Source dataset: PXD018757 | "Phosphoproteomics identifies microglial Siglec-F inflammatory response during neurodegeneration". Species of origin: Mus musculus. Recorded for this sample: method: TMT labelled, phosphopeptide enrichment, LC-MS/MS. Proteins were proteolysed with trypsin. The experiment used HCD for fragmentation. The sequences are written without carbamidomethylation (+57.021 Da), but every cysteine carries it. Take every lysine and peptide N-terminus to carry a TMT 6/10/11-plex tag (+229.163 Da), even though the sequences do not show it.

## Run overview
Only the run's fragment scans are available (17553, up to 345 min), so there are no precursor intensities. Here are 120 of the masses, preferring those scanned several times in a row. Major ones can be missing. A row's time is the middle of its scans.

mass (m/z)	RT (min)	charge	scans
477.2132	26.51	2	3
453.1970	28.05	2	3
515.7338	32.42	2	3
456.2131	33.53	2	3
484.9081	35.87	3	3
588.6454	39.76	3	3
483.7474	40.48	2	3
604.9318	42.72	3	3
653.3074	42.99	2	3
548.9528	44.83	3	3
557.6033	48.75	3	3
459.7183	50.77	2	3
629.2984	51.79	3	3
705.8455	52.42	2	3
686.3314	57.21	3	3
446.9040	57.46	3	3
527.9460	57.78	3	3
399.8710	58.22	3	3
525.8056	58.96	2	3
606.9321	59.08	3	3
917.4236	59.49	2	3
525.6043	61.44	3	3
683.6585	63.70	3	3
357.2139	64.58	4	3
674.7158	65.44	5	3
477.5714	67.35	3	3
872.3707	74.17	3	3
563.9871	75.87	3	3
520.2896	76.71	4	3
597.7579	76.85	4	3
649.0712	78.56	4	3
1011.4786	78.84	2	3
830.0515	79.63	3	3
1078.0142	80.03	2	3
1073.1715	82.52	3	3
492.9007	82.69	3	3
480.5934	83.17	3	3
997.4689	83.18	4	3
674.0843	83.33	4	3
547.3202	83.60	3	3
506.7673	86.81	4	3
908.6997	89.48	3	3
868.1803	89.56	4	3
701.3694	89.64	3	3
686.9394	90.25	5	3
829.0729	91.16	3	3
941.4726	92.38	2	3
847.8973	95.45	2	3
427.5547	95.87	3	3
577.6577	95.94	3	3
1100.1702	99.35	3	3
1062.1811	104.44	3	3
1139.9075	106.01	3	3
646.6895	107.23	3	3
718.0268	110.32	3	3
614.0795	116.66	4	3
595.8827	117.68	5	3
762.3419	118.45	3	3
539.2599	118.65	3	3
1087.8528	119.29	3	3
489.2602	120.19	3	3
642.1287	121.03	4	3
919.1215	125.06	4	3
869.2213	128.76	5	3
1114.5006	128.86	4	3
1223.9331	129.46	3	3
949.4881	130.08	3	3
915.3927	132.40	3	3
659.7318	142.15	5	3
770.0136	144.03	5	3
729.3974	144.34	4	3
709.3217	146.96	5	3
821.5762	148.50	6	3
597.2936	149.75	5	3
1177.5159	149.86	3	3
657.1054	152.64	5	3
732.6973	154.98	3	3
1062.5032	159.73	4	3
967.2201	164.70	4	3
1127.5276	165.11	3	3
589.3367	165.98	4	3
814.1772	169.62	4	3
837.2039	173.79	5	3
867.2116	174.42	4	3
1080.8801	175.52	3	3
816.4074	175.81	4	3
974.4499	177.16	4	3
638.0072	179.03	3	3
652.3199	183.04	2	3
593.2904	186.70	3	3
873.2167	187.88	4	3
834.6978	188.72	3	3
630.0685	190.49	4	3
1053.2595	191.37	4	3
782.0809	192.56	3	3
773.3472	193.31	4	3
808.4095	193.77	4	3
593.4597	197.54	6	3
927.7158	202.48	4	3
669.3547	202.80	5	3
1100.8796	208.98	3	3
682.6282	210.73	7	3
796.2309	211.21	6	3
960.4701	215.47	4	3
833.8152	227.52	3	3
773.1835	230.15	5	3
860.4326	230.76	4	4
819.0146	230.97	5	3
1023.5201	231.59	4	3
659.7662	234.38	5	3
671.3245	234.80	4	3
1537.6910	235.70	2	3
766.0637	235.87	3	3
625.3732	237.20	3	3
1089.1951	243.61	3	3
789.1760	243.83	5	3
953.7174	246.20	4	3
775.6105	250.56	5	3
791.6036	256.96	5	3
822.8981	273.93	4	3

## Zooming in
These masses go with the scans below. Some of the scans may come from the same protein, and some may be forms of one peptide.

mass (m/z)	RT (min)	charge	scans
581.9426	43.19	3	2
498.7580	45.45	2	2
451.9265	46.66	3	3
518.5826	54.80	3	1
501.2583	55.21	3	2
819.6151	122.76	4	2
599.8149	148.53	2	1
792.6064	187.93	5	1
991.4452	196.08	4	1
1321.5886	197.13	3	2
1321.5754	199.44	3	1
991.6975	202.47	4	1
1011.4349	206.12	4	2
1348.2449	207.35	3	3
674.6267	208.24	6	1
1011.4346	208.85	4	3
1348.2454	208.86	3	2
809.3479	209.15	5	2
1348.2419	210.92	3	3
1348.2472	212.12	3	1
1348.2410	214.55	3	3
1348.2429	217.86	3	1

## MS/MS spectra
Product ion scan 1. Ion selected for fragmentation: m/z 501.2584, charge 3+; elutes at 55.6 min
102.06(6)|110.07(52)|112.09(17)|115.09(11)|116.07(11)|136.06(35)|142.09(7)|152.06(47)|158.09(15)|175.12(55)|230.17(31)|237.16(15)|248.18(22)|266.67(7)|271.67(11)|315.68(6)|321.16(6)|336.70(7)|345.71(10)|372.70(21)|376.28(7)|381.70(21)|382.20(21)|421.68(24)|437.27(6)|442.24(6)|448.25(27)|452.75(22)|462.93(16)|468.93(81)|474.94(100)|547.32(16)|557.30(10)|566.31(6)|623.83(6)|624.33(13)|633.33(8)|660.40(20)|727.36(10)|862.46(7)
Call: SRS[+79.9663]SDIVSSVR (highly likely, 85%) / S[+79.9663]RSSDIVSSVR (less likely, 10%)
Protein: GTPase-activating protein and VPS9 domain-containing protein 1 (Gapvd1, Q6PAR5)
Fragment assignments, taking the likeliest candidate: immonium R-NH3 112.09, y(1)-NH3 158.09, y(1) 175.12, intact tag 230.17, b(2)++ 237.16, b(3)-H3PO4++ 271.67, b(5)-H3PO4++ 372.70, b(5)++ 421.68, y(4) 448.25, y(5) 547.32, y(6) 660.40, y(8) 862.46

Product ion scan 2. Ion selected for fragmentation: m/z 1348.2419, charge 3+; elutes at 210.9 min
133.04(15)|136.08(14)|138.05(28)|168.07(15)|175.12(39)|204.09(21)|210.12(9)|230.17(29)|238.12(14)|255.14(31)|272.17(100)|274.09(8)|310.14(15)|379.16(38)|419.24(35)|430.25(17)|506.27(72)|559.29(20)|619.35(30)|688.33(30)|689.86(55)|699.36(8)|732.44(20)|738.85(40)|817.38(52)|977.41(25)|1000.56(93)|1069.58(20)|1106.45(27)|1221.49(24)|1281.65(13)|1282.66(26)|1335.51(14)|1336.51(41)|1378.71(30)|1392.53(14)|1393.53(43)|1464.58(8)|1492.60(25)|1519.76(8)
Call: AEEEECENDGVGGS[+79.9663]LLCSYGTPPDS[+79.9663]PGNLLSFPR (less likely, 35%) / AEEEECENDGVGGSLLCS[+79.9663]YGTPPDS[+79.9663]PGNLLSFPR (less likely, 30%) / AEEEECENDGVGGSLLCSYGT[+79.9663]PPDS[+79.9663]PGNLLSFPR (less likely, 25%) / AEEEECENDGVGGSLLCSY[+79.9663]GTPPDS[+79.9663]PGNLLSFPR (less likely, 5%)
Protein: Phosphatidylinositol 5-phosphate 4-kinase type-2 beta (Pip4k2b, Q80XI4)
Fragment assignments, taking the likeliest candidate: immonium C(cam) 133.04, immonium Y 136.08, y(1) 175.12, y(3)++ 210.12, intact tag 230.17, y(2)-NH3 255.14, y(2) 272.17, int PPD 310.14, y(3) 419.24, b(2) 430.25, y(4) 506.27, b(3) 559.29, y(5) 619.35, b(4) 688.33, y(13)-H3PO4++ 689.86, y(6) 732.44, y(13)++ 738.85, b(5) 817.38, b(6) 977.41, y(9) 1000.56, y(10)-H3PO4 1069.58, b(7) 1106.45, y(12)-H3PO4 1281.65, b(9) 1335.51, y(13)-H3PO4 1378.71, b(10) 1392.53

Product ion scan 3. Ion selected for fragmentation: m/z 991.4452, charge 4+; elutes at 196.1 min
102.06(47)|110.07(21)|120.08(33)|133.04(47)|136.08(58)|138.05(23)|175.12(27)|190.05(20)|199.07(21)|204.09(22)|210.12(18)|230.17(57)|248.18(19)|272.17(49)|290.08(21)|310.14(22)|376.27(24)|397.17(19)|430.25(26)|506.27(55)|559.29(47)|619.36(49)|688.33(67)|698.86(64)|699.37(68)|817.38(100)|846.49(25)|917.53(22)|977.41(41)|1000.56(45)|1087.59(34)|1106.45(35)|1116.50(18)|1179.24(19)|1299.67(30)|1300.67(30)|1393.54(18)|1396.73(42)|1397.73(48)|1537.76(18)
Call: AEEEECENDGVGGS[+79.9663]LLCSYGTPPDSPGNLLSFPR (about even, 40%) / AEEEECENDGVGGSLLCS[+79.9663]YGTPPDSPGNLLSFPR (less likely, 25%) / AEEEECENDGVGGSLLCSY[+79.9663]GTPPDSPGNLLSFPR (less likely, 15%) / AEEEECENDGVGGSLLCSYGT[+79.9663]PPDSPGNLLSFPR (less likely, 10%)
Protein: Phosphatidylinositol 5-phosphate 4-kinase type-2 beta (Pip4k2b, Q80XI4)
Fragment assignments, taking the likeliest candidate: immonium E 102.06, immonium F 120.08, immonium C(cam) 133.04, immonium Y 136.08, y(1) 175.12, y(3)++ 210.12, intact tag 230.17, y(2) 272.17, int EC 290.08, int PPD 310.14, int PPDS 397.17, b(2) 430.25, y(4) 506.27, b(3) 559.29, y(5) 619.36, b(4) 688.33, y(13)++ 698.86, y(13)++ M+1 699.37, b(5) 817.38, y(7) 846.49, b(6) 977.41, y(9) 1000.56, y(10) 1087.59, b(7) 1106.45, y(12) 1299.67, y(12) M+1 1300.67, y(13) 1396.73, y(13) M+1 1397.73, y(15)-NH3 1537.76

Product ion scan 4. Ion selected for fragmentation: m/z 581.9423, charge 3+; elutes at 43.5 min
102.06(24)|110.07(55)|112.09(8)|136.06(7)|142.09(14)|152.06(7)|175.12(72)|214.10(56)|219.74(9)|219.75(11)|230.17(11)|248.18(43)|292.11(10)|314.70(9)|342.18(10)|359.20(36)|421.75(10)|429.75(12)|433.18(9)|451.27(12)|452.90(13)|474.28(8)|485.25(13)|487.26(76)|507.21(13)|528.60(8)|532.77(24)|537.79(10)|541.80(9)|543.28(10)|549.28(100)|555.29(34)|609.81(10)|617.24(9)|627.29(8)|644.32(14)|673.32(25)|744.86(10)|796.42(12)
Call: RLETEDTSGS[+79.9663]PSR (almost certain, 98%)
Protein: Lamin-B2 (Lmnb2, P21619)
Fragment assignments: immonium E 102.06, immonium R-NH3 112.09, y(1) 175.12, intact tag 230.17, b(3)++ 314.70, y(3)-NH3 342.18, y(3) 359.20, b(5)++ 429.75, y(5)-H3PO4 485.25, b(6)++ 487.26, b(7)++ 537.79, precursor-H3PO4+++ 549.28, b(9)++ 609.81, b(10)-H3PO4++ 644.32, y(7)-H3PO4 673.32

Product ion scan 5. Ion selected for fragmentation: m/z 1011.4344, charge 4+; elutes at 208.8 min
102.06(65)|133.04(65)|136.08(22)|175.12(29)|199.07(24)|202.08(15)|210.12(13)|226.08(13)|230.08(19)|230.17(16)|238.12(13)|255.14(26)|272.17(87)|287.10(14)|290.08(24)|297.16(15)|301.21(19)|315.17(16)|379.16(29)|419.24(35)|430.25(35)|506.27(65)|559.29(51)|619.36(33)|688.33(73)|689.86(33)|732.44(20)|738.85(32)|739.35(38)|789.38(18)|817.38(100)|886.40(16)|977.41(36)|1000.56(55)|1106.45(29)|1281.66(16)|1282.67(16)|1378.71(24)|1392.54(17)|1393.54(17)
Call: AEEEECENDGVGGSLLCSYGT[+79.9663]PPDS[+79.9663]PGNLLSFPR (less likely, 25%) / AEEEECENDGVGGS[+79.9663]LLCSYGTPPDS[+79.9663]PGNLLSFPR (less likely, 25%) / AEEEECENDGVGGSLLCS[+79.9663]YGTPPDS[+79.9663]PGNLLSFPR (less likely, 25%) / AEEEECENDGVGGSLLCSY[+79.9663]GTPPDS[+79.9663]PGNLLSFPR (less likely, 20%)
Protein: Phosphatidylinositol 5-phosphate 4-kinase type-2 beta (Pip4k2b, Q80XI4)
Fragment assignments, taking the likeliest candidate: immonium E 102.06, immonium C(cam) 133.04, immonium Y 136.08, y(1) 175.12, int GGS 202.08, y(3)++ 210.12, int ND 230.08, intact tag 230.17, y(2)-NH3 255.14, y(2) 272.17, int NDG 287.10, int EC 290.08, b(1) 301.21, int GGSL 315.17, y(3) 419.24, b(2) 430.25, y(4) 506.27, b(3) 559.29, y(5) 619.36, b(4) 688.33, y(13)-H3PO4++ 689.86, y(6) 732.44, y(13)++ 738.85, y(13)++ M+1 739.35, a(5) 789.38, b(5) 817.38, b(6) 977.41, y(9) 1000.56, b(7) 1106.45, y(12)-H3PO4 1281.66, y(12)-H3PO4 M+1 1282.67, y(13)-H3PO4 1378.71, b(10) 1392.54, b(10) M+1 1393.54

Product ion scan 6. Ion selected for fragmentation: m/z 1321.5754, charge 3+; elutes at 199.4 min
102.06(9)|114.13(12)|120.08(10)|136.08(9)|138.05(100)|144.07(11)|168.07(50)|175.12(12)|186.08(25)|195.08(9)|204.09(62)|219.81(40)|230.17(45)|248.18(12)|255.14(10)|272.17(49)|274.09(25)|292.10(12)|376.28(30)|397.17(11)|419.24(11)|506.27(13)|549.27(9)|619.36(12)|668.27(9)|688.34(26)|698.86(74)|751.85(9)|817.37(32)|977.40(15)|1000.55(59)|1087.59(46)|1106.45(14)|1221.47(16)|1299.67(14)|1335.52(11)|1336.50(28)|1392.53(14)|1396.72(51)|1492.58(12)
Call: AEEEECENDGVGGSLLCSYGT[+79.9663]PPDSPGNLLSFPR (less likely, 35%) / AEEEECENDGVGGSLLCS[+79.9663]YGTPPDSPGNLLSFPR (less likely, 25%) / AEEEECENDGVGGS[+79.9663]LLCSYGTPPDSPGNLLSFPR (less likely, 25%) / AEEEECENDGVGGSLLCSY[+79.9663]GTPPDSPGNLLSFPR (less likely, 10%)
Protein: Phosphatidylinositol 5-phosphate 4-kinase type-2 beta (Pip4k2b, Q80XI4)
Fragment assignments, taking the likeliest candidate: immonium E 102.06, immonium F 120.08, immonium Y 136.08, y(1) 175.12, intact tag 230.17, y(2)-NH3 255.14, y(2) 272.17, int PPDS 397.17, y(3) 419.24, y(4) 506.27, y(5) 619.36, b(4) 688.34, y(13)++ 698.86, b(5) 817.37, b(6) 977.40, y(9) 1000.55, y(10) 1087.59, b(7) 1106.45, y(12) 1299.67, b(9) 1335.52, b(10) 1392.53, y(13) 1396.72

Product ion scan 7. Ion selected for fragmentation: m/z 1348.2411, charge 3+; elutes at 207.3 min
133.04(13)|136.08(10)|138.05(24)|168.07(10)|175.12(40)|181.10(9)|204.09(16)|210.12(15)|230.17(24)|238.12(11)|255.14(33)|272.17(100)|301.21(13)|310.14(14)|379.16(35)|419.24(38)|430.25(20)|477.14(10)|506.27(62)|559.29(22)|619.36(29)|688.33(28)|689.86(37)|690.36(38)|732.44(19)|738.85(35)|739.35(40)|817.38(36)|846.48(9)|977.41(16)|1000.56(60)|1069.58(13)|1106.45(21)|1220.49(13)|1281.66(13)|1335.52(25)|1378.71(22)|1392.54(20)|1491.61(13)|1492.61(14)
Call: AEEEECENDGVGGSLLCSYGT[+79.9663]PPDS[+79.9663]PGNLLSFPR (less likely, 35%) / AEEEECENDGVGGS[+79.9663]LLCSYGTPPDS[+79.9663]PGNLLSFPR (less likely, 30%) / AEEEECENDGVGGSLLCS[+79.9663]YGTPPDS[+79.9663]PGNLLSFPR (less likely, 25%) / AEEEECENDGVGGSLLCSY[+79.9663]GTPPDS[+79.9663]PGNLLSFPR (less likely, 5%)
Protein: Phosphatidylinositol 5-phosphate 4-kinase type-2 beta (Pip4k2b, Q80XI4)
Fragment assignments, taking the likeliest candidate: immonium C(cam) 133.04, immonium Y 136.08, y(1) 175.12, y(3)++ 210.12, intact tag 230.17, y(2)-NH3 255.14, y(2) 272.17, b(1) 301.21, int PPD 310.14, y(3) 419.24, b(2) 430.25, int PPDS[+79.9663] 477.14, y(4) 506.27, b(3) 559.29, y(5) 619.36, b(4) 688.33, y(13)-H3PO4++ 689.86, y(13)-H3PO4++ M+1 690.36, y(6) 732.44, y(13)++ 738.85, y(13)++ M+1 739.35, b(5) 817.38, y(7) 846.48, b(6) 977.41, y(9) 1000.56, y(10)-H3PO4 1069.58, b(7) 1106.45, b(8) 1220.49, y(12)-H3PO4 1281.66, b(9) 1335.52, y(13)-H3PO4 1378.71, b(10) 1392.54, b(11) 1491.61, b(11) M+1 1492.61

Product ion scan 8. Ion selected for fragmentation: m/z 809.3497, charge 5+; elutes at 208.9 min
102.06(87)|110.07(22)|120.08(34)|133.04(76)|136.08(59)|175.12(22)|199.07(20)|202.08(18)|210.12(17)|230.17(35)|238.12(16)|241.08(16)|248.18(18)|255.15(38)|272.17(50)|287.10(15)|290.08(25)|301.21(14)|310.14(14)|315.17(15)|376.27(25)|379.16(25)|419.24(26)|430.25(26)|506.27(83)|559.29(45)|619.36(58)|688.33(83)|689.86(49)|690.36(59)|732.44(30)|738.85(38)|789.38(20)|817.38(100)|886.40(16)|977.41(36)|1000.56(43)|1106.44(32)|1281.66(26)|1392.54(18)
Call: AEEEECENDGVGGSLLCSY[+79.9663]GTPPDS[+79.9663]PGNLLSFPR (less likely, 25%) / AEEEECENDGVGGSLLCS[+79.9663]YGTPPDS[+79.9663]PGNLLSFPR (less likely, 25%) / AEEEECENDGVGGS[+79.9663]LLCSYGTPPDS[+79.9663]PGNLLSFPR (less likely, 25%) / AEEEECENDGVGGSLLCSYGT[+79.9663]PPDS[+79.9663]PGNLLSFPR (less likely, 15%)
Protein: Phosphatidylinositol 5-phosphate 4-kinase type-2 beta (Pip4k2b, Q80XI4)
Fragment assignments, taking the likeliest candidate: immonium E 102.06, immonium F 120.08, immonium C(cam) 133.04, immonium Y 136.08, y(1) 175.12, int GGS 202.08, y(3)++ 210.12, intact tag 230.17, y(2)-NH3 255.15, y(2) 272.17, int NDG 287.10, int EC 290.08, b(1) 301.21, int PPD 310.14, int GGSL 315.17, y(3) 419.24, b(2) 430.25, y(4) 506.27, b(3) 559.29, y(5) 619.36, b(4) 688.33, y(13)-H3PO4++ 689.86, y(13)-H3PO4++ M+1 690.36, y(6) 732.44, y(13)++ 738.85, a(5) 789.38, b(5) 817.38, b(6) 977.41, y(9) 1000.56, b(7) 1106.44, y(12)-H3PO4 1281.66, b(10) 1392.54

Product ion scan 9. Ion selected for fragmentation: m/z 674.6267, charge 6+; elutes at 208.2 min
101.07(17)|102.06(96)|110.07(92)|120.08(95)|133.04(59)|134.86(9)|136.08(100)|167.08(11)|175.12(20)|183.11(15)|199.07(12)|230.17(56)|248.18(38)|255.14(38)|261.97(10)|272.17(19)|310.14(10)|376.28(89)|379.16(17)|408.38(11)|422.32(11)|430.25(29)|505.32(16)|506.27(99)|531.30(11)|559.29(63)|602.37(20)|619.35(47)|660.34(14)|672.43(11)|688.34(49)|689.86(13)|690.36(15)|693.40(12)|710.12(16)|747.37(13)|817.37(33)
Call: AEEEECENDGVGGSLLCSYGT[+79.9663]PPDS[+79.9663]PGNLLSFPR (about even, 45%) / AEEEECENDGVGGSLLCS[+79.9663]YGTPPDS[+79.9663]PGNLLSFPR (less likely, 15%) / AEEEECENDGVGGS[+79.9663]LLCSYGTPPDS[+79.9663]PGNLLSFPR (less likely, 15%) / AEEEECENDGVGGSLLCSY[+79.9663]GTPPDS[+79.9663]PGNLLSFPR (less likely, 10%)
Protein: Phosphatidylinositol 5-phosphate 4-kinase type-2 beta (Pip4k2b, Q80XI4)
Fragment assignments, taking the likeliest candidate: immonium E 102.06, immonium F 120.08, immonium C(cam) 133.04, immonium Y 136.08, y(1) 175.12, intact tag 230.17, y(2)-NH3 255.14, y(2) 272.17, int PPD 310.14, b(2) 430.25, y(4) 506.27, a(3) 531.30, b(3) 559.29, y(5) 619.35, a(4) 660.34, b(4) 688.34, y(13)-H3PO4++ 689.86, y(13)-H3PO4++ M+1 690.36, b(5) 817.37

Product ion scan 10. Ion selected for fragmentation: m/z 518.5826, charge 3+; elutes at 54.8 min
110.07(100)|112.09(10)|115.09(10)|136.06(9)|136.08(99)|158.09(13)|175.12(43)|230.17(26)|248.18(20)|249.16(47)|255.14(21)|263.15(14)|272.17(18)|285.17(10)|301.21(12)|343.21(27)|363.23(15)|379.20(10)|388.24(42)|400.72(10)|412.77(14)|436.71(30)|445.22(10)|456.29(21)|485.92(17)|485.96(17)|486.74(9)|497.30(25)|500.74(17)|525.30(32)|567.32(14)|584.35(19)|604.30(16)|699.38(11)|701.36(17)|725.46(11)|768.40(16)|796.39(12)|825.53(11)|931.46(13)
Call: ASHYS[+79.9663]DQLAPR (almost certain, 99%)
Protein: Protein transport protein Sec16A (Sec16a, E9QAT4)
Fragment assignments: immonium H 110.07, immonium R-NH3 112.09, immonium Y 136.08, y(1)-NH3 158.09, y(1) 175.12, intact tag 230.17, y(2)-NH3 255.14, b(3)++ 263.15, y(2) 272.17, b(1) 301.21, y(3) 343.21, b(5)-H3PO4++ 379.20, b(2) 388.24, b(6)-H3PO4++ 436.71, y(4) 456.29, precursor-H3PO4+++ 485.92, a(3) 497.30, b(7)-H3PO4++ 500.74, b(3) 525.30, y(5)-NH3 567.32, y(5) 584.35, y(6) 699.38, y(7)-H3PO4 768.40, y(8)-H3PO4 931.46

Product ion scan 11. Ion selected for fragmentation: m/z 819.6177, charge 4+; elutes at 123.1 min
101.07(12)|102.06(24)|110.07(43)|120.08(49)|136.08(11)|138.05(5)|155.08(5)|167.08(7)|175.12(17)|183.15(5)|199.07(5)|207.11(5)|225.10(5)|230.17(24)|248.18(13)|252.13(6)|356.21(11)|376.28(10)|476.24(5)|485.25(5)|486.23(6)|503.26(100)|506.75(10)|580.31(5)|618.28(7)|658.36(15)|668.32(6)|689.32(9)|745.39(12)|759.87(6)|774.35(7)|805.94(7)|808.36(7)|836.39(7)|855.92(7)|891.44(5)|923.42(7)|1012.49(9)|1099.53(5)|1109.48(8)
Call: GS[+79.9663]PVRHS[+79.9663]PPELSQEEFGESFADPGSSR (highly likely, 90%)
Protein: Protein transport protein Sec16A (Sec16a, E9QAT4)
Fragment assignments: immonium Q 101.07, immonium E 102.06, immonium H 110.07, immonium F 120.08, int PG 155.08, y(1) 175.12, intact tag 230.17, y(5)++ 252.13, b(2)-H3PO4 356.21, y(5)-H2O 485.25, y(5)-NH3 486.23, y(5) 503.26, b(7)-H3PO4++ 506.75, y(6) 618.28, b(10)-H3PO4++ 668.32, y(7) 689.32, b(12)-H2O++ 808.36, y(8) 836.39, y(9) 923.42, b(7)-H3PO4 1012.49, y(11) 1109.48

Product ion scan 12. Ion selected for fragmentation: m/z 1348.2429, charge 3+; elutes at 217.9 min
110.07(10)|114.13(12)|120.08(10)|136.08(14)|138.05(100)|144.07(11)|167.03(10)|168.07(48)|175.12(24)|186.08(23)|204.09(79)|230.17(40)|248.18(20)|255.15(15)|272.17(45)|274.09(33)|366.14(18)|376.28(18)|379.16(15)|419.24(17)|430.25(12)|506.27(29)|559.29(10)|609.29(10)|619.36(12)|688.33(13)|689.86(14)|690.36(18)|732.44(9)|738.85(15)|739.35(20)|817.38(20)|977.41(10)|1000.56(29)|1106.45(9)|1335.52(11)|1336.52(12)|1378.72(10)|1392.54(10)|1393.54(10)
Call: AEEEECENDGVGGSLLCSYGT[+79.9663]PPDS[+79.9663]PGNLLSFPR (about even, 50%) / AEEEECENDGVGGS[+79.9663]LLCSYGTPPDS[+79.9663]PGNLLSFPR (less likely, 20%) / AEEEECENDGVGGSLLCS[+79.9663]YGTPPDS[+79.9663]PGNLLSFPR (less likely, 15%) / AEEEECENDGVGGSLLCSY[+79.9663]GTPPDS[+79.9663]PGNLLSFPR (less likely, 5%)
Protein: Phosphatidylinositol 5-phosphate 4-kinase type-2 beta (Pip4k2b, Q80XI4)
Fragment assignments, taking the likeliest candidate: immonium F 120.08, immonium Y 136.08, y(1) 175.12, intact tag 230.17, y(2)-NH3 255.15, y(2) 272.17, y(3) 419.24, b(2) 430.25, y(4) 506.27, b(3) 559.29, y(5) 619.36, b(4) 688.33, y(13)-H3PO4++ 689.86, y(13)-H3PO4++ M+1 690.36, y(6) 732.44, y(13)++ 738.85, y(13)++ M+1 739.35, b(5) 817.38, b(6) 977.41, y(9) 1000.56, b(7) 1106.45, b(9) 1335.52, b(9) M+1 1336.52, y(13)-H3PO4 1378.72, b(10) 1392.54, b(10) M+1 1393.54

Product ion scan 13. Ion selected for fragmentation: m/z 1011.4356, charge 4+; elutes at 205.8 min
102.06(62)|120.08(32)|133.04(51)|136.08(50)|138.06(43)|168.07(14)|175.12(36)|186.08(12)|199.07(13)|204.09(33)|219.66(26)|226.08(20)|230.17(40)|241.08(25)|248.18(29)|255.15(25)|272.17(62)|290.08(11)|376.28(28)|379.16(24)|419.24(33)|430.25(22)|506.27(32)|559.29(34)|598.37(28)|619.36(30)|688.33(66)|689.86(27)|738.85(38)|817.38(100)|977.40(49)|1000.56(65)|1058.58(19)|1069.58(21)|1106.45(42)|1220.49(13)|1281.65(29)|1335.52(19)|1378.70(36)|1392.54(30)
Call: AEEEECENDGVGGSLLCS[+79.9663]YGTPPDS[+79.9663]PGNLLSFPR (less likely, 30%) / AEEEECENDGVGGS[+79.9663]LLCSYGTPPDS[+79.9663]PGNLLSFPR (less likely, 30%) / AEEEECENDGVGGSLLCSY[+79.9663]GTPPDS[+79.9663]PGNLLSFPR (less likely, 20%) / AEEEECENDGVGGSLLCSYGT[+79.9663]PPDS[+79.9663]PGNLLSFPR (less likely, 15%)
Protein: Phosphatidylinositol 5-phosphate 4-kinase type-2 beta (Pip4k2b, Q80XI4)
Fragment assignments, taking the likeliest candidate: immonium E 102.06, immonium F 120.08, immonium C(cam) 133.04, immonium Y 136.08, y(1) 175.12, intact tag 230.17, y(2)-NH3 255.15, y(2) 272.17, int EC 290.08, y(3) 419.24, b(2) 430.25, y(4) 506.27, b(3) 559.29, y(5) 619.36, b(4) 688.33, y(13)-H3PO4++ 689.86, y(13)++ 738.85, b(5) 817.38, b(6) 977.40, y(9) 1000.56, y(10)-H3PO4 1069.58, b(7) 1106.45, b(8) 1220.49, y(12)-H3PO4 1281.65, b(9) 1335.52, y(13)-H3PO4 1378.70, b(10) 1392.54

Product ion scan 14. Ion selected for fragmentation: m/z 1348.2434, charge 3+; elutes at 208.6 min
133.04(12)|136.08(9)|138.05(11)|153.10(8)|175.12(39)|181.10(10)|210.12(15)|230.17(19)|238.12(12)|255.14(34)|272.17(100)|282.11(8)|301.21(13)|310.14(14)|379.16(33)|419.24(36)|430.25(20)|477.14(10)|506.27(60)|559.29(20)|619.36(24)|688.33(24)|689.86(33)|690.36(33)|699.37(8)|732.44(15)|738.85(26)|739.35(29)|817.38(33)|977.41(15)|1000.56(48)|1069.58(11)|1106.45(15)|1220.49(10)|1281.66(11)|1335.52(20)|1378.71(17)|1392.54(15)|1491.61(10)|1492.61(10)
Call: AEEEECENDGVGGSLLCSYGT[+79.9663]PPDS[+79.9663]PGNLLSFPR (about even, 45%) / AEEEECENDGVGGS[+79.9663]LLCSYGTPPDS[+79.9663]PGNLLSFPR (less likely, 20%) / AEEEECENDGVGGSLLCS[+79.9663]YGTPPDS[+79.9663]PGNLLSFPR (less likely, 20%) / AEEEECENDGVGGSLLCSY[+79.9663]GTPPDS[+79.9663]PGNLLSFPR (less likely, 10%)
Protein: Phosphatidylinositol 5-phosphate 4-kinase type-2 beta (Pip4k2b, Q80XI4)
Fragment assignments, taking the likeliest candidate: immonium C(cam) 133.04, immonium Y 136.08, y(1) 175.12, y(3)++ 210.12, intact tag 230.17, y(2)-NH3 255.14, y(2) 272.17, b(1) 301.21, int PPD 310.14, y(3) 419.24, b(2) 430.25, int PPDS[+79.9663] 477.14, y(4) 506.27, b(3) 559.29, y(5) 619.36, b(4) 688.33, y(13)-H3PO4++ 689.86, y(13)-H3PO4++ M+1 690.36, y(6) 732.44, y(13)++ 738.85, y(13)++ M+1 739.35, b(5) 817.38, b(6) 977.41, y(9) 1000.56, y(10)-H3PO4 1069.58, b(7) 1106.45, b(8) 1220.49, y(12)-H3PO4 1281.66, b(9) 1335.52, y(13)-H3PO4 1378.71, b(10) 1392.54, b(11) 1491.61, b(11) M+1 1492.61

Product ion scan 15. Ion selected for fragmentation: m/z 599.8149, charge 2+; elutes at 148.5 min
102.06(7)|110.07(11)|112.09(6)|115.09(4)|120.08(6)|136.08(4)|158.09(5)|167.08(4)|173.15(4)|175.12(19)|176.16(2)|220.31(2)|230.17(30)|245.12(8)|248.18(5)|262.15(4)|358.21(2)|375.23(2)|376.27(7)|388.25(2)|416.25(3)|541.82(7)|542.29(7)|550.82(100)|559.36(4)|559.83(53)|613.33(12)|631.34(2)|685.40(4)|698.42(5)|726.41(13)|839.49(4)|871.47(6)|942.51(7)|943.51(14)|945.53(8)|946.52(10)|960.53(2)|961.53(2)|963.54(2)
Call: WGS[+79.9663]ALLSR (almost certain, 99%)
Protein: PEX5-related protein (Pex5l, Q8C437)
Fragment assignments: immonium R-NH3 112.09, y(1)-NH3 158.09, y(1) 175.12, intact tag 230.17, y(2)-NH3 245.12, y(2) 262.15, y(3)-NH3 358.21, y(3) 375.23, a(1) 388.25, b(1) 416.25, b(3)-H3PO4 542.29, precursor-H3PO4++ 550.82, y(5) 559.36, b(4)-H3PO4 613.33, y(7)-H3PO4 685.40, b(5)-H3PO4 726.41, b(6)-H3PO4 839.49

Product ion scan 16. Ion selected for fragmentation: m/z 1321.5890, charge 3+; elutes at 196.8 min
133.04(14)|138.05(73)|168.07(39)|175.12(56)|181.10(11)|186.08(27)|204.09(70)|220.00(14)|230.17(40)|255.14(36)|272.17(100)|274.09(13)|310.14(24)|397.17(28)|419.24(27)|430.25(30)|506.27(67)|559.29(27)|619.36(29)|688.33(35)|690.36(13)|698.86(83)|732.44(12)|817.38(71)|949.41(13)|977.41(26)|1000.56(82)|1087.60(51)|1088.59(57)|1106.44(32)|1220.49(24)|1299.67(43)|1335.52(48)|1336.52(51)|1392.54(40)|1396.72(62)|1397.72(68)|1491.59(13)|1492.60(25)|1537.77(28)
Call: AEEEECENDGVGGS[+79.9663]LLCSYGTPPDSPGNLLSFPR (less likely, 35%) / AEEEECENDGVGGSLLCSYGT[+79.9663]PPDSPGNLLSFPR (less likely, 35%) / AEEEECENDGVGGSLLCS[+79.9663]YGTPPDSPGNLLSFPR (less likely, 30%)
Protein: Phosphatidylinositol 5-phosphate 4-kinase type-2 beta (Pip4k2b, Q80XI4)
Fragment assignments, taking the likeliest candidate: immonium C(cam) 133.04, y(1) 175.12, intact tag 230.17, y(2)-NH3 255.14, y(2) 272.17, int PPD 310.14, int PPDS 397.17, y(3) 419.24, b(2) 430.25, y(4) 506.27, b(3) 559.29, y(5) 619.36, b(4) 688.33, y(13)-NH3++ 690.36, y(13)++ 698.86, y(6) 732.44, b(5) 817.38, a(6) 949.41, b(6) 977.41, y(9) 1000.56, y(10) 1087.60, y(10) M+1 1088.59, b(7) 1106.44, b(8) 1220.49, y(12) 1299.67, b(9) 1335.52, b(9) M+1 1336.52, b(10) 1392.54, y(13) 1396.72, y(13) M+1 1397.72, y(15)-NH3 1537.77

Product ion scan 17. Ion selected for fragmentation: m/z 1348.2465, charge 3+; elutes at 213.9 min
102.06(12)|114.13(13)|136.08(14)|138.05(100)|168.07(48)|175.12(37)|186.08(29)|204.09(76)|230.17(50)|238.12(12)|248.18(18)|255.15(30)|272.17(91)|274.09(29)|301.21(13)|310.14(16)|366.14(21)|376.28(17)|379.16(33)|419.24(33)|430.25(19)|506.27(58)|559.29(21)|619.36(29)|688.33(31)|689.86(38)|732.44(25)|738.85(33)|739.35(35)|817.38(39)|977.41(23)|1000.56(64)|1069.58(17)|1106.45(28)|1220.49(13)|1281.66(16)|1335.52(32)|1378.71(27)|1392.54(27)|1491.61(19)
Call: AEEEECENDGVGGSLLCSYGT[+79.9663]PPDS[+79.9663]PGNLLSFPR (less likely, 35%) / AEEEECENDGVGGS[+79.9663]LLCSYGTPPDS[+79.9663]PGNLLSFPR (less likely, 30%) / AEEEECENDGVGGSLLCS[+79.9663]YGTPPDS[+79.9663]PGNLLSFPR (less likely, 25%) / AEEEECENDGVGGSLLCSY[+79.9663]GTPPDS[+79.9663]PGNLLSFPR (less likely, 5%)
Protein: Phosphatidylinositol 5-phosphate 4-kinase type-2 beta (Pip4k2b, Q80XI4)
Fragment assignments, taking the likeliest candidate: immonium E 102.06, immonium Y 136.08, y(1) 175.12, intact tag 230.17, y(2)-NH3 255.15, y(2) 272.17, b(1) 301.21, int PPD 310.14, y(3) 419.24, b(2) 430.25, y(4) 506.27, b(3) 559.29, y(5) 619.36, b(4) 688.33, y(13)-H3PO4++ 689.86, y(6) 732.44, y(13)++ 738.85, y(13)++ M+1 739.35, b(5) 817.38, b(6) 977.41, y(9) 1000.56, y(10)-H3PO4 1069.58, b(7) 1106.45, b(8) 1220.49, y(12)-H3PO4 1281.66, b(9) 1335.52, y(13)-H3PO4 1378.71, b(10) 1392.54, b(11) 1491.61

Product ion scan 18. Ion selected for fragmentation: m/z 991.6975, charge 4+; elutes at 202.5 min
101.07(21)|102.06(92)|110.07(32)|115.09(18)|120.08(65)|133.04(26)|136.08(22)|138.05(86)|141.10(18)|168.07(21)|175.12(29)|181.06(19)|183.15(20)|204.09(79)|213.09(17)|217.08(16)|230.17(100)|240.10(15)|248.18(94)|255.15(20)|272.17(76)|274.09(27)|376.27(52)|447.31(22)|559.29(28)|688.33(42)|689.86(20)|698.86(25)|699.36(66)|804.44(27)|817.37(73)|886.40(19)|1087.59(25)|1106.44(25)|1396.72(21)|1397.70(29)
Call: AEEEECENDGVGGSLLCSY[+79.9663]GTPPDSPGNLLSFPR selected as M+1 (less likely, 35%) / AEEEECENDGVGGSLLCSYGT[+79.9663]PPDSPGNLLSFPR selected as M+1 (less likely, 10%) / AEEEECENDGVGGS[+79.9663]LLCSYGTPPDSPGNLLSFPR selected as M+1 (less likely, 5%) / AEEEECENDGVGGSLLCS[+79.9663]YGTPPDSPGNLLSFPR selected as M+1 (less likely, 5%)
Protein: Phosphatidylinositol 5-phosphate 4-kinase type-2 beta (Pip4k2b, Q80XI4), if the peptide is right
Fragment assignments, taking the likeliest candidate: immonium E 102.06, immonium F 120.08, immonium C(cam) 133.04, immonium Y 136.08, y(1) 175.12, intact tag 230.17, y(2)-NH3 255.15, y(2) 272.17, b(3) 559.29, b(4) 688.33, y(13)-H2O++ 689.86, y(13)++ 698.86, y(13)++ M+1 699.36, b(5) 817.37, y(10) 1087.59, b(7) 1106.44, y(13) 1396.72

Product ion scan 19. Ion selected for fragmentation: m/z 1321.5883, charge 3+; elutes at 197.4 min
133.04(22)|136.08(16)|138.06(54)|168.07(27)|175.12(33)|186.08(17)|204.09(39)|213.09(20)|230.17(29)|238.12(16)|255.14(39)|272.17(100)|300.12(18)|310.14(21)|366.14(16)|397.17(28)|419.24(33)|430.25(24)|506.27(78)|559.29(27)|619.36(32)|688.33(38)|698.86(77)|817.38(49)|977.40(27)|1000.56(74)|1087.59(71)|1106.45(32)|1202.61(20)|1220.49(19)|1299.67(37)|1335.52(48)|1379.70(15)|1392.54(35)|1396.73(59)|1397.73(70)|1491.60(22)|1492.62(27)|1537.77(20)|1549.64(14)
Call: AEEEECENDGVGGS[+79.9663]LLCSYGTPPDSPGNLLSFPR (about even, 45%) / AEEEECENDGVGGSLLCS[+79.9663]YGTPPDSPGNLLSFPR (less likely, 35%) / AEEEECENDGVGGSLLCSYGT[+79.9663]PPDSPGNLLSFPR (less likely, 20%)
Protein: Phosphatidylinositol 5-phosphate 4-kinase type-2 beta (Pip4k2b, Q80XI4)
Fragment assignments, taking the likeliest candidate: immonium C(cam) 133.04, immonium Y 136.08, y(1) 175.12, int PD 213.09, intact tag 230.17, y(2)-NH3 255.14, y(2) 272.17, int PDS 300.12, int PPD 310.14, int PPDS 397.17, y(3) 419.24, b(2) 430.25, y(4) 506.27, b(3) 559.29, y(5) 619.36, b(4) 688.33, y(13)++ 698.86, b(5) 817.38, b(6) 977.40, y(9) 1000.56, y(10) 1087.59, b(7) 1106.45, y(11) 1202.61, b(8) 1220.49, y(12) 1299.67, b(9) 1335.52, y(13)-NH3 1379.70, b(10) 1392.54, y(13) 1396.73, y(13) M+1 1397.73, b(11) 1491.60, b(11) M+1 1492.62, y(15)-NH3 1537.77

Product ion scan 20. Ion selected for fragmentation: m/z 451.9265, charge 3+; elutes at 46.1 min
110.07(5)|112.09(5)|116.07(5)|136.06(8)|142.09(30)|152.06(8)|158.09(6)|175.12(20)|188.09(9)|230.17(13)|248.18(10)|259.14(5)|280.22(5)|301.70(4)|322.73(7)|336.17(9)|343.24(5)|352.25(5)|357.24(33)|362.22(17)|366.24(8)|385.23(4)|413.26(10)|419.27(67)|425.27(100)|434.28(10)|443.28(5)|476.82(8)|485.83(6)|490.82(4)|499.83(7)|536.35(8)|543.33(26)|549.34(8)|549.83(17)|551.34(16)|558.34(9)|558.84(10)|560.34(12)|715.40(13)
Call: KGS[+79.9663]PGLTR (almost certain, 98%)
Protein: PEX5-related protein (Pex5l, Q8C437)
Fragment assignments: immonium R-NH3 112.09, y(1)-NH3 158.09, y(1) 175.12, intact tag 230.17, y(2)-NH3 259.14, b(2)++ 322.73, b(3)-H3PO4++ 357.24, precursor-H3PO4+++ 419.27, b(5)-H3PO4++ 434.28, b(6)-H3PO4++ 490.82, y(5) 543.33

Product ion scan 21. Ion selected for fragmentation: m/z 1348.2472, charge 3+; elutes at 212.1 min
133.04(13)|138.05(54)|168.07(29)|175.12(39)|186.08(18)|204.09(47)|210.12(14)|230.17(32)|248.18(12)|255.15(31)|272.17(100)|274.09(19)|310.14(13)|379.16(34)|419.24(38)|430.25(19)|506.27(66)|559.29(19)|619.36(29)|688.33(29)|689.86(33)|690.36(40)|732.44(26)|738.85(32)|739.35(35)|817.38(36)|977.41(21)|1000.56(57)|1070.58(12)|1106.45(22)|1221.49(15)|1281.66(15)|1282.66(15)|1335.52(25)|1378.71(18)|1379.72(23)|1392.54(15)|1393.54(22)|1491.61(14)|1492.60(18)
Call: AEEEECENDGVGGSLLCSYGT[+79.9663]PPDS[+79.9663]PGNLLSFPR (about even, 40%) / AEEEECENDGVGGS[+79.9663]LLCSYGTPPDS[+79.9663]PGNLLSFPR (less likely, 25%) / AEEEECENDGVGGSLLCS[+79.9663]YGTPPDS[+79.9663]PGNLLSFPR (less likely, 25%) / AEEEECENDGVGGSLLCSY[+79.9663]GTPPDS[+79.9663]PGNLLSFPR (less likely, 10%)
Protein: Phosphatidylinositol 5-phosphate 4-kinase type-2 beta (Pip4k2b, Q80XI4)
Fragment assignments, taking the likeliest candidate: immonium C(cam) 133.04, y(1) 175.12, y(3)++ 210.12, intact tag 230.17, y(2)-NH3 255.15, y(2) 272.17, int PPD 310.14, y(3) 419.24, b(2) 430.25, y(4) 506.27, b(3) 559.29, y(5) 619.36, b(4) 688.33, y(13)-H3PO4++ 689.86, y(13)-H3PO4++ M+1 690.36, y(6) 732.44, y(13)++ 738.85, y(13)++ M+1 739.35, b(5) 817.38, b(6) 977.41, y(9) 1000.56, b(7) 1106.45, y(12)-H3PO4 1281.66, y(12)-H3PO4 M+1 1282.66, b(9) 1335.52, y(13)-H3PO4 1378.71, y(13)-H3PO4 M+1 1379.72, b(10) 1392.54, b(10) M+1 1393.54, b(11) 1491.61, b(11) M+1 1492.60

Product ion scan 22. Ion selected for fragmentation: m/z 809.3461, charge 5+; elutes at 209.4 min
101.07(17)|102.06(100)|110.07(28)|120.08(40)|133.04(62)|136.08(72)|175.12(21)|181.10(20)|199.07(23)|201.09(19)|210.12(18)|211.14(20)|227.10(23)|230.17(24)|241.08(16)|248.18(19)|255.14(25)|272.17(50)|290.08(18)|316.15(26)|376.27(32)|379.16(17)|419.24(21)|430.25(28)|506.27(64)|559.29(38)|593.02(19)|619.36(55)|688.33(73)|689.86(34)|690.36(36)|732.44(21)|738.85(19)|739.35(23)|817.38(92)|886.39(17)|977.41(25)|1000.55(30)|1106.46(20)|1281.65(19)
Call: AEEEECENDGVGGSLLCSYGT[+79.9663]PPDS[+79.9663]PGNLLSFPR (less likely, 35%) / AEEEECENDGVGGS[+79.9663]LLCSYGTPPDS[+79.9663]PGNLLSFPR (less likely, 20%) / AEEEECENDGVGGSLLCS[+79.9663]YGTPPDS[+79.9663]PGNLLSFPR (less likely, 20%) / AEEEECENDGVGGSLLCSY[+79.9663]GTPPDS[+79.9663]PGNLLSFPR (less likely, 15%)
Protein: Phosphatidylinositol 5-phosphate 4-kinase type-2 beta (Pip4k2b, Q80XI4)
Fragment assignments, taking the likeliest candidate: immonium E 102.06, immonium F 120.08, immonium C(cam) 133.04, immonium Y 136.08, y(1) 175.12, y(3)++ 210.12, intact tag 230.17, y(2)-NH3 255.14, y(2) 272.17, int EC 290.08, y(3) 419.24, b(2) 430.25, y(4) 506.27, b(3) 559.29, y(5) 619.36, b(4) 688.33, y(13)-H3PO4++ 689.86, y(13)-H3PO4++ M+1 690.36, y(6) 732.44, y(13)++ 738.85, y(13)++ M+1 739.35, b(5) 817.38, b(6) 977.41, y(9) 1000.55, b(7) 1106.46, y(12)-H3PO4 1281.65

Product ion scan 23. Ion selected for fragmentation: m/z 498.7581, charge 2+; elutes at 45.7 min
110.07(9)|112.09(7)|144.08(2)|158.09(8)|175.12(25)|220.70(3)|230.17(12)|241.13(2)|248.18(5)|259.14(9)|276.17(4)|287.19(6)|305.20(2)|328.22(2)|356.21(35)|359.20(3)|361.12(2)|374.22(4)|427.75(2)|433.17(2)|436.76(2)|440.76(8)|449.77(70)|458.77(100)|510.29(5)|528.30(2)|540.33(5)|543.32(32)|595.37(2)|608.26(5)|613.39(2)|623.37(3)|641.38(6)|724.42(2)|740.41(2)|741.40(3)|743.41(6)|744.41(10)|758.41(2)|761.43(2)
Call: GS[+79.9663]PGLTR (almost certain, 99%)
Protein: PEX5-related protein (Pex5l, Q8C437)
Fragment assignments: immonium R-NH3 112.09, y(1)-NH3 158.09, y(1) 175.12, intact tag 230.17, y(2)-NH3 259.14, y(2) 276.17, b(1) 287.19, b(2)-H3PO4 356.21, precursor-H3PO4++ 449.77, b(4)-H3PO4 510.29, y(5) 543.32, b(4) 608.26, b(5)-H3PO4 623.37, b(6)-H3PO4 724.42

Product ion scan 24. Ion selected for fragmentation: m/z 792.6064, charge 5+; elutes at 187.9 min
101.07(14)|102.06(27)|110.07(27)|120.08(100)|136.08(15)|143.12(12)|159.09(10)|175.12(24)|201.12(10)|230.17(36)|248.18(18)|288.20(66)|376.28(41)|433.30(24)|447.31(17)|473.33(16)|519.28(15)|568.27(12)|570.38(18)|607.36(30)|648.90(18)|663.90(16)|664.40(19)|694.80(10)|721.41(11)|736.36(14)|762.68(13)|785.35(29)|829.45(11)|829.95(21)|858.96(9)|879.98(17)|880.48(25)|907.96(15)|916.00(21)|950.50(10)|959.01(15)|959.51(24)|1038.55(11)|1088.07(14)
Call: EVS[+79.9663]SRPST[+79.9663]PGLSVVSGISATSEDIPNKIEDLR (less likely, 25%) / EVSS[+79.9663]RPST[+79.9663]PGLSVVSGISATSEDIPNKIEDLR (less likely, 20%) / EVSSRPS[+79.9663]T[+79.9663]PGLSVVSGISATSEDIPNKIEDLR (less likely, 10%) / EVS[+79.9663]S[+79.9663]RPSTPGLSVVSGISATSEDIPNKIEDLR (less likely, 10%)
Protein: GTPase-activating protein and VPS9 domain-containing protein 1 (Gapvd1, Q6PAR5), if the peptide is right
Fragment assignments, taking the likeliest candidate: immonium E 102.06, y(1) 175.12, intact tag 230.17, y(2) 288.20, b(8)-H3PO4++ 568.27, y(8)++ 607.36, y(9)++ 663.90, y(9)++ M+1 664.40, y(10)++ 721.41, b(12)-H2O++ 785.35, y(12)++ 829.45, y(12)++ M+1 829.95, y(13)++ 879.98, y(13)++ M+1 880.48, y(15)-NH3++ 950.50, y(15)++ 959.01, y(15)++ M+1 959.51

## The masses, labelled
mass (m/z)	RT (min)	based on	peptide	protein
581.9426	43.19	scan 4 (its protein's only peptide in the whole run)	RLETEDTSGS[+79.9663]PSR	Lmnb2 (rests on one peptide)
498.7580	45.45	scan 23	GS[+79.9663]PGLTR	Pex5l
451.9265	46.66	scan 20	KGS[+79.9663]PGLTR	Pex5l
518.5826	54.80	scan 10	ASHYS[+79.9663]DQLAPR	Sec16a
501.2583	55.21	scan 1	SRS[+79.9663]SDIVSSVR (site uncertain)	Gapvd1
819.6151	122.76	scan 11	GS[+79.9663]PVRHS[+79.9663]PPELSQEEFGESFADPGSSR	Sec16a
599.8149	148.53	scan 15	WGS[+79.9663]ALLSR	Pex5l
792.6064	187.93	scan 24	EVS[+79.9663]SRPST[+79.9663]PGLSVVSGISATSEDIPNKIEDLR (only a guess)	Gapvd1, if the peptide is right
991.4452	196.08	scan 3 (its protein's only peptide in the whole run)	AEEEECENDGVGGS[+79.9663]LLCSYGTPPDSPGNLLSFPR (site uncertain)	Pip4k2b (rests on one peptide)
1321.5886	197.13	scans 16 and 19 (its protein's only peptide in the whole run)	AEEEECENDGVGGS[+79.9663]LLCSYGTPPDSPGNLLSFPR (site uncertain)	Pip4k2b (rests on one peptide)
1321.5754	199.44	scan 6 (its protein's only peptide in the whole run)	AEEEECENDGVGGSLLCSYGT[+79.9663]PPDSPGNLLSFPR (site uncertain)	Pip4k2b (rests on one peptide)
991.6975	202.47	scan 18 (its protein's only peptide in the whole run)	AEEEECENDGVGGSLLCSY[+79.9663]GTPPDSPGNLLSFPR selected as M+1 (only a guess)	Pip4k2b, if the peptide is right (rests on one peptide)
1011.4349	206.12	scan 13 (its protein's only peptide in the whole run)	AEEEECENDGVGGSLLCS[+79.9663]YGTPPDS[+79.9663]PGNLLSFPR (site uncertain)	Pip4k2b (rests on one peptide)
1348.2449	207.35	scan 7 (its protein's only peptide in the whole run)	AEEEECENDGVGGSLLCSYGT[+79.9663]PPDS[+79.9663]PGNLLSFPR (site uncertain)	Pip4k2b (rests on one peptide)
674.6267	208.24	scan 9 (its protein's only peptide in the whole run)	AEEEECENDGVGGSLLCSYGT[+79.9663]PPDS[+79.9663]PGNLLSFPR (site uncertain)	Pip4k2b (rests on one peptide)
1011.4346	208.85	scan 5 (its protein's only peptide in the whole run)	AEEEECENDGVGGSLLCSYGT[+79.9663]PPDS[+79.9663]PGNLLSFPR (site uncertain)	Pip4k2b (rests on one peptide)
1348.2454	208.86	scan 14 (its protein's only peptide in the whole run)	AEEEECENDGVGGSLLCSYGT[+79.9663]PPDS[+79.9663]PGNLLSFPR (site uncertain)	Pip4k2b (rests on one peptide)
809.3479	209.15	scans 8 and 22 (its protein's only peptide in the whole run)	AEEEECENDGVGGSLLCSYGT[+79.9663]PPDS[+79.9663]PGNLLSFPR (site uncertain)	Pip4k2b (rests on one peptide)
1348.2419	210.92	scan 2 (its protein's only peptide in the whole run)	AEEEECENDGVGGS[+79.9663]LLCSYGTPPDS[+79.9663]PGNLLSFPR (site uncertain)	Pip4k2b (rests on one peptide)
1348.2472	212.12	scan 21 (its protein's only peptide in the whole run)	AEEEECENDGVGGSLLCSYGT[+79.9663]PPDS[+79.9663]PGNLLSFPR (site uncertain)	Pip4k2b (rests on one peptide)
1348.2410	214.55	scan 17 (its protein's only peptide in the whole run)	AEEEECENDGVGGSLLCSYGT[+79.9663]PPDS[+79.9663]PGNLLSFPR (site uncertain)	Pip4k2b (rests on one peptide)
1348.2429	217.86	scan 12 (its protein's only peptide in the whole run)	AEEEECENDGVGGSLLCSYGT[+79.9663]PPDS[+79.9663]PGNLLSFPR (site uncertain)	Pip4k2b (rests on one peptide)

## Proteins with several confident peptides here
- Scans 10 and 11: 2 peptides of Protein transport protein Sec16A (Sec16a, E9QAT4). These scans cover residues 1241-1251 and 2052-2078 of its 2357 residues.
- Scans 15, 20 and 23: 3 peptides of PEX5-related protein (Pex5l, Q8C437). These scans cover residues 192-199 and 376-383 of its 567 residues.